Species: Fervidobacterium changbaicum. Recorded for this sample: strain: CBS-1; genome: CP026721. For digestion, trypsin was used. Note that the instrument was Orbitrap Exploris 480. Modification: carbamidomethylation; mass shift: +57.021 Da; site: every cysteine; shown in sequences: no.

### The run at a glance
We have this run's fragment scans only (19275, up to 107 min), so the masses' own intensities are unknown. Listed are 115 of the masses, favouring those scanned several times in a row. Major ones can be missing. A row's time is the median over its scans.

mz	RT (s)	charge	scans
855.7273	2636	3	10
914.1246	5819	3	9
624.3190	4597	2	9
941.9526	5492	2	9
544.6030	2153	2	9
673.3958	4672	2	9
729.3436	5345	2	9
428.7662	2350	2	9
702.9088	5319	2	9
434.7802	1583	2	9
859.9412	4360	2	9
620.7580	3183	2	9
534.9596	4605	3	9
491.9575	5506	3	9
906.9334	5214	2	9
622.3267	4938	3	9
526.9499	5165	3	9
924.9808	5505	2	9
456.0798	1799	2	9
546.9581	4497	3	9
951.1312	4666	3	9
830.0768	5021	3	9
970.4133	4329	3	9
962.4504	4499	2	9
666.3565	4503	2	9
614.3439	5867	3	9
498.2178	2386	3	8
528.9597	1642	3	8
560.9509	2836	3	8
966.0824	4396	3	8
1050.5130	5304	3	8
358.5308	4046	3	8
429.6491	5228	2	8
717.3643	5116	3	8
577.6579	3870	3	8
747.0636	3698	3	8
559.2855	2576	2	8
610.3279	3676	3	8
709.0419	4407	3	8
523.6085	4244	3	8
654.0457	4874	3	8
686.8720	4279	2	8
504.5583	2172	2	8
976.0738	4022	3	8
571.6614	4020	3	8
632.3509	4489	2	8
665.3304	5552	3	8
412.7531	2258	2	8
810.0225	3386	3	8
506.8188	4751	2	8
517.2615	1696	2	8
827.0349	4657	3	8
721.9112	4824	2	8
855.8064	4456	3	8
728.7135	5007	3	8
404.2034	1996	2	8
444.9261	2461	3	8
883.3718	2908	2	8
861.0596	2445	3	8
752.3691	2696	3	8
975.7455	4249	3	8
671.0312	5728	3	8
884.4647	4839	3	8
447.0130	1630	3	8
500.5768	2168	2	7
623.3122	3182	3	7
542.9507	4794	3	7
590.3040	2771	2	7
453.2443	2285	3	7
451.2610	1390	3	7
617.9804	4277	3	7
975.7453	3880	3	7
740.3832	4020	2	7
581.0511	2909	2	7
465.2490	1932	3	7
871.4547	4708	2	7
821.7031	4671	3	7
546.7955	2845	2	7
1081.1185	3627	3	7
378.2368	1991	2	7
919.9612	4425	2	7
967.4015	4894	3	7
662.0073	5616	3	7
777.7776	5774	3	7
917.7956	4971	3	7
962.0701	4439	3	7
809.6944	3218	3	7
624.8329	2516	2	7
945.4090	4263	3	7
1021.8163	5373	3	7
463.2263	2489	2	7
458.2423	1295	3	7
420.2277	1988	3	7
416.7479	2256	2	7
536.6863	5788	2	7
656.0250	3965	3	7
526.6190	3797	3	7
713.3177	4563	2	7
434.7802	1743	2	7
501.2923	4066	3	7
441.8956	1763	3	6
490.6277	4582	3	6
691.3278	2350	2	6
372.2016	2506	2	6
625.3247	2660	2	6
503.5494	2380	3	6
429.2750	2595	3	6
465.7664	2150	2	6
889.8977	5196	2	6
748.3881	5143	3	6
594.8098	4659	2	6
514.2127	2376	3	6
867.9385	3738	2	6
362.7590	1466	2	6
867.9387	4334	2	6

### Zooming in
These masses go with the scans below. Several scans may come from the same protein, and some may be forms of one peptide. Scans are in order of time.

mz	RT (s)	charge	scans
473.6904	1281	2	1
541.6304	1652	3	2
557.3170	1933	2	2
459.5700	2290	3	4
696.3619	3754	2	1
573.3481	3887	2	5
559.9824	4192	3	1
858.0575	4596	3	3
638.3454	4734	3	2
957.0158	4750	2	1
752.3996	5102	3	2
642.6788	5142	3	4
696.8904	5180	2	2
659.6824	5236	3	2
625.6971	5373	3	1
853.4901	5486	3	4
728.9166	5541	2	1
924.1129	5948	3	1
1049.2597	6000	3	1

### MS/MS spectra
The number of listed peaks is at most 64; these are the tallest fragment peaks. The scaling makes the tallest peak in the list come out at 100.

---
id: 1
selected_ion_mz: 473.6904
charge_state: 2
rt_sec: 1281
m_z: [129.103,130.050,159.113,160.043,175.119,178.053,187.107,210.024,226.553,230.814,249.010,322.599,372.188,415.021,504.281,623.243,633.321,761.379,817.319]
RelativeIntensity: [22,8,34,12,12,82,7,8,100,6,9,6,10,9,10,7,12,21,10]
Assigned peaks: -
Best hit: not identified

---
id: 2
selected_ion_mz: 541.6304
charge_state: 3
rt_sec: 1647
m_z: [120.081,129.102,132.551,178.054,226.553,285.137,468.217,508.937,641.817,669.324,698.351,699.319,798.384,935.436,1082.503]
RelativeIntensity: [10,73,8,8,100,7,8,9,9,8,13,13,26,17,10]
Assigned peaks:
120.081 → immonium F
468.217 → y(8)++
641.817 → y(11)++
698.351 → y(12)++
699.319 → y(6)
798.384 → y(7)
935.436 → y(8)
1082.503 → y(9)
Best hit: VKITVFHVNDTHGR (highly likely, 90%)

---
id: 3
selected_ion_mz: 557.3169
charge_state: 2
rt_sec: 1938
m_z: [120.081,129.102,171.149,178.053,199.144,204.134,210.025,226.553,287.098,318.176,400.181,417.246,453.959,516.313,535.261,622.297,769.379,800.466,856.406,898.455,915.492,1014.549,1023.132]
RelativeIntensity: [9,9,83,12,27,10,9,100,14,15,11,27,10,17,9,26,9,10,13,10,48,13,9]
Assigned peaks:
129.102 → y(1)-H2O
171.149 → a(2)
199.144 → b(2)
204.134 → y(2)
287.098 → internal-DGN
318.176 → y(3)
400.181 → internal-DGNI
417.246 → y(4)
516.313 → y(5)
800.466 → y(8)
898.455 → y(9)-NH3
915.492 → y(9)
1014.549 → y(10)
Best hit: VVDGNIVVNGK (almost certain, 99%)

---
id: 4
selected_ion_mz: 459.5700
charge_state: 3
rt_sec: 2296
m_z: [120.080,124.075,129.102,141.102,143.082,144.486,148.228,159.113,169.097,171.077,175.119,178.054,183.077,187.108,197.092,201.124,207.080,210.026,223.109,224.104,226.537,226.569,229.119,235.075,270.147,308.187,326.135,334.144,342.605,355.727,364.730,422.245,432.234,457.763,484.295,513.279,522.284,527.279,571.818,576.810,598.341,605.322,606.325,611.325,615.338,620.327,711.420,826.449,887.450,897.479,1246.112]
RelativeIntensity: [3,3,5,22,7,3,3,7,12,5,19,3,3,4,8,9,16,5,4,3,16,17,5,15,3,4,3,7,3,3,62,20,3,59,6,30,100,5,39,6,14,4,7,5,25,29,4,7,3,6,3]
Assigned peaks:
159.113 → internal-SV-CO
169.097 → internal-SV-H2O
171.077 → b(2)-CH4SO
175.119 → y(1)
187.108 → internal-SV
201.124 → internal-VE-CO
207.080 → a(2)
229.119 → internal-VE
235.075 → b(2)
270.147 → b(3)-CH4SO
308.187 → y(5)++
334.144 → b(3)
364.730 → y(6)++
422.245 → y(7)++
457.763 → y(8)++
484.295 → y(4)-NH3
513.279 → y(9)-H2O++
522.284 → y(9)++
571.818 → y(10)++
598.341 → y(5)-NH3
606.325 → y(11)-H2O++
615.338 → y(11)++
826.449 → y(7)-NH3
Best hit: M[+15.9949]SVEADINGLRR (almost certain, 99%)
From: Keratin, type I cytoskeletal 14 (KRT14, P02533, Homo sapiens) (or a close relative), a common contaminant

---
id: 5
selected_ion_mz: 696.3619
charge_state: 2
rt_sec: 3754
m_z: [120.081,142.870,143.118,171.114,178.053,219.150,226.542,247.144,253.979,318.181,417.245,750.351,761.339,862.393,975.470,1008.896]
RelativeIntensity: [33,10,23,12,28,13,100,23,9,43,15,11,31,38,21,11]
Assigned peaks:
120.081 → immonium F
143.118 → a(2)
171.114 → b(2)
219.150 → internal-VF-CO
247.144 → internal-VF
318.181 → b(3)
417.245 → b(4)
761.339 → y(8)
862.393 → y(9)
975.470 → y(10)
Best hit: AVFVLTGGVDDNGK (highly likely, 90%)

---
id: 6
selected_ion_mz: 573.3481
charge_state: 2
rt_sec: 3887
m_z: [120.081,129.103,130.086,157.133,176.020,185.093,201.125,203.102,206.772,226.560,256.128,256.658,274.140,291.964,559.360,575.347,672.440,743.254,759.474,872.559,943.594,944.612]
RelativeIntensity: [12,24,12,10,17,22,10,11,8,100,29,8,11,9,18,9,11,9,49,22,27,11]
Assigned peaks:
185.093 → b(2)-H2O
201.125 → internal-IS
203.102 → b(2)
256.128 → b(3)-H2O
274.140 → b(3)
559.360 → y(5)
672.440 → y(6)
759.474 → y(7)
872.559 → y(8)
943.594 → y(9)
Best hit: TTAISITIAVR (almost certain, 99%)

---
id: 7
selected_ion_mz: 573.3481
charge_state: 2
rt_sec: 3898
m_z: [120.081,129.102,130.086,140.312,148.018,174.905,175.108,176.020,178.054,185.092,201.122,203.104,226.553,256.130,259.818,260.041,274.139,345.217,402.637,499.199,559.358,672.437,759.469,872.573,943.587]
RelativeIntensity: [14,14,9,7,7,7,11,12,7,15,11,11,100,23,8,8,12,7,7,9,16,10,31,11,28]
Same precursor as scan 6 and at about the same time. Recurring here: that scan's b(2), b(3), y(5), y(6), y(7), y(8) and y(9).
Assigned peaks:
175.108 → a(2)
185.092 → b(2)-H2O
201.122 → internal-IS
203.104 → b(2)
256.130 → b(3)-H2O
274.139 → b(3)
559.358 → y(5)
672.437 → y(6)
759.469 → y(7)
872.573 → y(8)
943.587 → y(9)
Best hit: TTAISITIAVR (almost certain, 99%)

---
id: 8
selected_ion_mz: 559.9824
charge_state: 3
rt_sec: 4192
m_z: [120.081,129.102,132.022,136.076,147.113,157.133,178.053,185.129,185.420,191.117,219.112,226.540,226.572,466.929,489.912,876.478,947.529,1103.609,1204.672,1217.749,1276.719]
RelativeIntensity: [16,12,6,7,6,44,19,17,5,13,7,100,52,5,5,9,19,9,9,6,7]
Assigned peaks:
120.081 → immonium F
129.102 → y(1)-H2O
147.113 → y(1)
157.133 → a(2)
185.129 → b(2)
876.478 → y(7)
947.529 → y(8)
1103.609 → y(10)
1204.672 → y(11)
Best hit: AIAFATGVALTRPDFK (highly likely, 90%)

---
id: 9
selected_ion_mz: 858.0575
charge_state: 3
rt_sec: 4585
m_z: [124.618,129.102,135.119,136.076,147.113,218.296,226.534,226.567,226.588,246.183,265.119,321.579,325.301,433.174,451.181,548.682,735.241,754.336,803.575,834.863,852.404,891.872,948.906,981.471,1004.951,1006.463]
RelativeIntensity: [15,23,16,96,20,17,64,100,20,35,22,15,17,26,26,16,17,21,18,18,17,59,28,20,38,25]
Assigned peaks:
129.102 → y(1)-H2O
136.076 → immonium Y
147.113 → y(1)
246.183 → y(2)
265.119 → internal-YT
433.174 → b(4)-H2O
451.181 → b(4)
754.336 → y(14)++
891.872 → y(16)++
981.471 → y(9)
1004.951 → y(18)++
Best hit: GEYTILICDGTACHMEGSMSLVK (highly likely, 90%)
From: NADH-quinone oxidoreductase subunit NuoE (CBS1_01720, A0ABX5QQ78)

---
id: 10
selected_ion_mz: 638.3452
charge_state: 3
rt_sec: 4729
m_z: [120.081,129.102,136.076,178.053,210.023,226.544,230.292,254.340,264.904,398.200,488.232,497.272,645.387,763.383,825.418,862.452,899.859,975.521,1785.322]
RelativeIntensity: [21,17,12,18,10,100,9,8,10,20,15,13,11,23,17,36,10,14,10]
Assigned peaks:
129.102 → y(1)-H2O
398.200 → b(4)
497.272 → b(5)
763.383 → y(7)
825.418 → b(8)
862.452 → y(8)
975.521 → y(9)
Best hit: SPNVVVNDIIVSEATVEK (highly likely, 90%)

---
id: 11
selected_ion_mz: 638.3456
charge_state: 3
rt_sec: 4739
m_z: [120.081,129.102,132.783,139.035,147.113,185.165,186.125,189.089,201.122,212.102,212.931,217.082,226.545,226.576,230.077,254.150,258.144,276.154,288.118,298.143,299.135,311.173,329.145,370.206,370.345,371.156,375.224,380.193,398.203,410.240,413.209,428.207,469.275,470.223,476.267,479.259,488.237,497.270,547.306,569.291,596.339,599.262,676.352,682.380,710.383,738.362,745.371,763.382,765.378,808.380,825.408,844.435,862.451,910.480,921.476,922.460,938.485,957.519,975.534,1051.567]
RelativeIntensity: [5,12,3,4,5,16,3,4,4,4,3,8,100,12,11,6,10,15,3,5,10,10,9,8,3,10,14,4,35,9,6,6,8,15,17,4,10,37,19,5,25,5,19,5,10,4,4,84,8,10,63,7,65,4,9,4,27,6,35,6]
Same precursor as scan 10 and at about the same time. Shared peaks include that scan's b(4), b(5), b(8), y(7), y(8) and y(9).
Assigned peaks:
129.102 → y(1)-H2O
147.113 → y(1)
201.122 → internal-TV
212.102 → internal-PN
217.082 → internal-SE
230.077 → internal-ND
258.144 → y(2)-H2O
276.154 → y(2)
288.118 → internal-SEA
299.135 → b(3)
311.173 → internal-PNV
329.145 → internal-VND
370.206 → a(4)
375.224 → y(3)
380.193 → b(4)-H2O
398.203 → b(4)
410.240 → internal-PNVV
469.275 → a(5)
476.267 → y(4)
479.259 → b(5)-H2O
497.270 → b(5)
547.306 → y(5)
596.339 → b(6)
676.352 → y(6)
710.383 → b(7)
745.371 → y(7)-H2O
763.382 → y(7)
808.380 → b(8)-NH3
825.408 → b(8)
844.435 → y(8)-H2O
862.451 → y(8)
938.485 → b(9)
957.519 → y(9)-H2O
975.534 → y(9)
1051.567 → b(10)
Best hit: SPNVVVNDIIVSEATVEK (almost certain, 99%)

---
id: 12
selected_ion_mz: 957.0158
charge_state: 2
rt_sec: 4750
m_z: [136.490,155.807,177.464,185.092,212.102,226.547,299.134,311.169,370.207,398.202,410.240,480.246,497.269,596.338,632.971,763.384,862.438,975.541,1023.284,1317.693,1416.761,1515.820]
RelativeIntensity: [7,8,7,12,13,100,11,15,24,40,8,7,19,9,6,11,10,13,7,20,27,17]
The same neutral mass as scan 11, at another charge and at about the same time. Recurring here: scan 11's b(3), b(4), b(5), b(6), y(7), y(8) and y(9).
Assigned peaks:
185.092 → b(2)
212.102 → internal-PN
299.134 → b(3)
311.169 → internal-PNV
370.207 → a(4)
398.202 → b(4)
410.240 → internal-PNVV
480.246 → b(5)-NH3
497.269 → b(5)
596.338 → b(6)
763.384 → y(7)
862.438 → y(8)
975.541 → y(9)
1317.693 → y(12)
1416.761 → y(13)
1515.820 → y(14)
Best hit: SPNVVVNDIIVSEATVEK (highly likely, 90%)

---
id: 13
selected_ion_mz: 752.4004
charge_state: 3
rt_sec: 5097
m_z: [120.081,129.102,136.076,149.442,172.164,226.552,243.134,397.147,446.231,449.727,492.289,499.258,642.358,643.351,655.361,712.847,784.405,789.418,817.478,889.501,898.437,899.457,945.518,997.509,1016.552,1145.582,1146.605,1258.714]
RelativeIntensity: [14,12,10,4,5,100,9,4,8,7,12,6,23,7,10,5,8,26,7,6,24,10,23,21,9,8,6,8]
Assigned peaks:
120.081 → immonium F
136.076 → immonium Y
243.134 → internal-LE
446.231 → y(4)
449.727 → b(8)++
492.289 → b(5)
499.258 → b(9)++
642.358 → y(6)
655.361 → b(6)
784.405 → b(7)
789.418 → y(7)
898.437 → b(8)
945.518 → y(9)
997.509 → b(9)
1016.552 → y(10)
1145.582 → y(11)
Best hit: HAVALYENVLEAGVFPVSSPR (almost certain, 99%)
From: Nucleotide sugar dehydrogenase (CBS1_08435, A0ABX5QT96)

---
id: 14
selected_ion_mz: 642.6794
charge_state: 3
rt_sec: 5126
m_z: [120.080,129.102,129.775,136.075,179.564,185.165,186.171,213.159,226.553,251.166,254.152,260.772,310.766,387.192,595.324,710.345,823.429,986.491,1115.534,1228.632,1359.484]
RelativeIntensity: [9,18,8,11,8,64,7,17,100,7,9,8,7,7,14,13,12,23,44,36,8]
Assigned peaks:
136.075 → immonium Y
185.165 → a(2)
186.171 → a(2) M+1
213.159 → b(2)
595.324 → y(4)
710.345 → y(5)
823.429 → y(6)
986.491 → y(7)
1115.534 → y(8)
Best hit: VIGTLDVIEYIDYKER (highly likely, 90%)

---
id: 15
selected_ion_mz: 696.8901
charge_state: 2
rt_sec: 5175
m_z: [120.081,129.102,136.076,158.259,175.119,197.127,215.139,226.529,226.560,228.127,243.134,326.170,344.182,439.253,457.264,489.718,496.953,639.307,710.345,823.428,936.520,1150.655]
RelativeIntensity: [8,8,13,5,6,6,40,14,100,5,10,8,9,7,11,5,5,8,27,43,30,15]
Assigned peaks:
136.076 → immonium Y
175.119 → y(1)
215.139 → a(2)
243.134 → b(2)
326.170 → b(3)-H2O
344.182 → b(3)
439.253 → b(4)-H2O
457.264 → b(4)
639.307 → y(5)
710.345 → y(6)
823.428 → y(7)
936.520 → y(8)
1150.655 → y(10)
Best hit: EITLLIAYEATR (almost certain, 99%)

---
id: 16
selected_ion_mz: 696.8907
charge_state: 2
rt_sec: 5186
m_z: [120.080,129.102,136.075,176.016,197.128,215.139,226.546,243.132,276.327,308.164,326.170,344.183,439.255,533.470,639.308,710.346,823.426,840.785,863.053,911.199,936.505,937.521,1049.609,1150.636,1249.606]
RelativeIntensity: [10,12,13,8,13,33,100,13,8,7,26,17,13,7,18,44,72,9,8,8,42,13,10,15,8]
Same precursor as scan 15 and at about the same time. Recurring here: that scan's b(2), b(3), y(5), y(6), y(7), y(8) and y(10).
Assigned peaks:
136.075 → immonium Y
215.139 → a(2)
243.132 → b(2)
326.170 → b(3)-H2O
344.183 → b(3)
439.255 → b(4)-H2O
639.308 → y(5)
710.346 → y(6)
823.426 → y(7)
936.505 → y(8)
1049.609 → y(9)
1150.636 → y(10)
Best hit: EITLLIAYEATR (almost certain, 99%)

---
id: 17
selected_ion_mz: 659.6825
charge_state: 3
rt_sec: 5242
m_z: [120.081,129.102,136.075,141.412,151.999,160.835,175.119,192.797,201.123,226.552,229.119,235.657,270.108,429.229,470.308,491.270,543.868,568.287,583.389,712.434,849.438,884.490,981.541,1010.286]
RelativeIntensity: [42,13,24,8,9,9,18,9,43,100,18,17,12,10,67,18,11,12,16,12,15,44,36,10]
Assigned peaks:
120.081 → immonium F
136.075 → immonium Y
175.119 → y(1)
201.123 → a(2)
229.119 → b(2)
235.657 → y(4)++
270.108 → internal-PGD
429.229 → b(4)
470.308 → y(4)
491.270 → y(9)++
583.389 → y(5)
712.434 → y(6)
849.438 → b(7)
884.490 → y(8)
981.541 → y(9)
Best hit: DLLSKYEFPGDELPVVR (almost certain, 99%)

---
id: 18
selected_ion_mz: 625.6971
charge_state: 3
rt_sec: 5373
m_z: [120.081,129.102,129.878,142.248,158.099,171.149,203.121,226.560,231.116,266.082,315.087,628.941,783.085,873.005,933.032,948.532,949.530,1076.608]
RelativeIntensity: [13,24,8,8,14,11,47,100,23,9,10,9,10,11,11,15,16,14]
Assigned peaks:
120.081 → immonium F
203.121 → a(2)
231.116 → b(2)
948.532 → y(8)
949.530 → y(8) M+1
1076.608 → y(9)
Best hit: MVVVTGVLKEEIVGVFR (about even, 60%); or other (about even, 40%)

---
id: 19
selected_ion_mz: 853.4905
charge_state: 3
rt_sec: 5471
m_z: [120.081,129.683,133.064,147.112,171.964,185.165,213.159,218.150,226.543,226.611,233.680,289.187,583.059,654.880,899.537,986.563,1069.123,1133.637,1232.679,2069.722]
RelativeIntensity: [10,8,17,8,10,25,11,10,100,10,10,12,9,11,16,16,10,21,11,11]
Assigned peaks:
120.081 → immonium F
147.112 → y(1)
185.165 → a(2)
213.159 → b(2)
218.150 → y(2)
289.187 → y(3)
654.880 → b(13)-H2O++
899.537 → b(9)
986.563 → y(10)
1133.637 → y(11)
1232.679 → y(12)
Best hit: VLSAEGIKTNVTLVFSANQALLAAK (highly likely, 90%)

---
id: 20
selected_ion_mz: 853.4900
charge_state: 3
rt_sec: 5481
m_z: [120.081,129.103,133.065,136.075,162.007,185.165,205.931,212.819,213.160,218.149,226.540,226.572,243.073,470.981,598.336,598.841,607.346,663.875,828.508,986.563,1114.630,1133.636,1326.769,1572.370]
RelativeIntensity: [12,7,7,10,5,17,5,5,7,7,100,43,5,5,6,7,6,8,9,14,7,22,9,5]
Same precursor as scan 19 and at about the same time. Shared peaks include scan 19's b(2), y(2), y(10) and y(11).
Assigned peaks:
120.081 → immonium F
129.103 → y(1)-H2O
185.165 → a(2)
213.160 → b(2)
218.149 → y(2)
598.336 → b(12)-H2O++
598.841 → b(12)-NH3++
607.346 → b(12)++
828.508 → y(8)
986.563 → y(10)
1133.636 → y(11)
1326.769 → b(13)
Best hit: VLSAEGIKTNVTLVFSANQALLAAK (highly likely, 90%)

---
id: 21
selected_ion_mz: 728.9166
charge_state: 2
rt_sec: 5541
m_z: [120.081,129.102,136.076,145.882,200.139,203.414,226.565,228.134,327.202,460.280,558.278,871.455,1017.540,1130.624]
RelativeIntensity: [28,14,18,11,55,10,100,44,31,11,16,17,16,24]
Assigned peaks:
129.102 → y(1)-H2O
200.139 → a(2)
228.134 → b(2)
327.202 → b(3)
460.280 → y(4)
1017.540 → y(9)
1130.624 → y(10)
Best hit: NLVLSDEIIEAIK (highly likely, 90%)

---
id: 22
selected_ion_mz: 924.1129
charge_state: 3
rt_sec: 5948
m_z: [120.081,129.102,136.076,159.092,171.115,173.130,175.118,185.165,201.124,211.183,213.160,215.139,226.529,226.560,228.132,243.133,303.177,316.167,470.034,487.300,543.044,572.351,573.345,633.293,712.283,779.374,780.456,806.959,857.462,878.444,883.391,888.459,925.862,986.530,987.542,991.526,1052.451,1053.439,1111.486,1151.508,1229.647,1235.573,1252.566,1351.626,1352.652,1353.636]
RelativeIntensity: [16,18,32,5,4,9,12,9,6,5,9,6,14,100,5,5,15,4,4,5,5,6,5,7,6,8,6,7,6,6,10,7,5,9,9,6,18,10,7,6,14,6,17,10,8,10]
Assigned peaks:
136.076 → immonium Y
175.118 → y(1)
487.300 → y(4)
712.283 → b(5)
986.530 → y(8)
1229.647 → y(11)
Best hit: YCM[+15.9949]QLAQIQEM[+15.9949]IGSVEEQLAQLR (about even, 60%); or other (about even, 40%)
From: Keratin, type I cytoskeletal 14 (KRT14, P02533, Homo sapiens) (or a close relative), a common contaminant, if the peptide is right

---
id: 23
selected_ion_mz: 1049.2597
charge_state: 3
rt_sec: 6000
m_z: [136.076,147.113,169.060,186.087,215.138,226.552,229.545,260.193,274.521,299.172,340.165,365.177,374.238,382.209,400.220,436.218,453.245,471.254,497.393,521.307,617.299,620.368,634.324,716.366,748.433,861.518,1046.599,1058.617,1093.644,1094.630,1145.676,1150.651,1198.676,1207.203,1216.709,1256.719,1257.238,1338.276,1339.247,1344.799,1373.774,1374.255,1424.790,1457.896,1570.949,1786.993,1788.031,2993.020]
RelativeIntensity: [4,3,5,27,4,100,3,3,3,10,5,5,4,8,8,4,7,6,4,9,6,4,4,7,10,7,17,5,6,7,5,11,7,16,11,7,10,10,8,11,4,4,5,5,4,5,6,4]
Assigned peaks:
136.076 → immonium Y
147.113 → y(1)
169.060 → b(2)-NH3
186.087 → b(2)
215.138 → internal-LT
260.193 → y(2)
299.172 → b(3)
374.238 → y(3)
382.209 → b(4)-H2O
400.220 → b(4)
453.245 → b(5)-H2O
471.254 → b(5)
521.307 → y(4)
617.299 → b(6)-NH3
620.368 → y(5)
634.324 → b(6)
716.366 → b(7)-NH3
748.433 → y(7)
861.518 → y(8)
1046.599 → y(10)
1093.644 → y(21)++
1145.676 → y(11)
1150.651 → y(22)++
1198.676 → y(23)-NH3++
1207.203 → y(23)++
1216.709 → y(12)
1256.719 → y(24)++
1338.276 → y(25)++
1344.799 → y(13)
1373.774 → y(26)++
1457.896 → y(14)
1570.949 → y(15)
Best hit: ANLTAYVLNANTLTDIIKAVGQLGAVFNIK (almost certain, 99%)

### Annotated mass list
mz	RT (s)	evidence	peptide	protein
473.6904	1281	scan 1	unassigned	-
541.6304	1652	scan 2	VKITVFHVNDTHGR	-
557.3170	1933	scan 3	VVDGNIVVNGK	-
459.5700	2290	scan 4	M[+15.9949]SVEADINGLRR	KRT14 of Homo sapiens (or a close relative), a contaminant
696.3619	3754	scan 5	AVFVLTGGVDDNGK	-
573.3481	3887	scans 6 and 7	TTAISITIAVR	-
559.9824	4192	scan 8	AIAFATGVALTRPDFK	-
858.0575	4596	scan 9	GEYTILICDGTACHMEGSMSLVK	NADH-quinone oxidoreductase subunit NuoE (A0ABX5QQ78)
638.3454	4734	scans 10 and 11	SPNVVVNDIIVSEATVEK	-
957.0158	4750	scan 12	SPNVVVNDIIVSEATVEK	-
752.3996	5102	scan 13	HAVALYENVLEAGVFPVSSPR	Nucleotide sugar dehydrogenase (A0ABX5QT96)
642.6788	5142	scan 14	VIGTLDVIEYIDYKER	-
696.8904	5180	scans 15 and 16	EITLLIAYEATR	-
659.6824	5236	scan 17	DLLSKYEFPGDELPVVR	-
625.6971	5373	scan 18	MVVVTGVLKEEIVGVFR (uncertain)	-
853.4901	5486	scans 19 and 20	VLSAEGIKTNVTLVFSANQALLAAK	-
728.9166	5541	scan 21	NLVLSDEIIEAIK	-
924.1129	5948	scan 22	YCM[+15.9949]QLAQIQEM[+15.9949]IGSVEEQLAQLR (uncertain)	KRT14 of Homo sapiens (or a close relative), a contaminant, if the peptide is right
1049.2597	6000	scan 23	ANLTAYVLNANTLTDIIKAVGQLGAVFNIK	-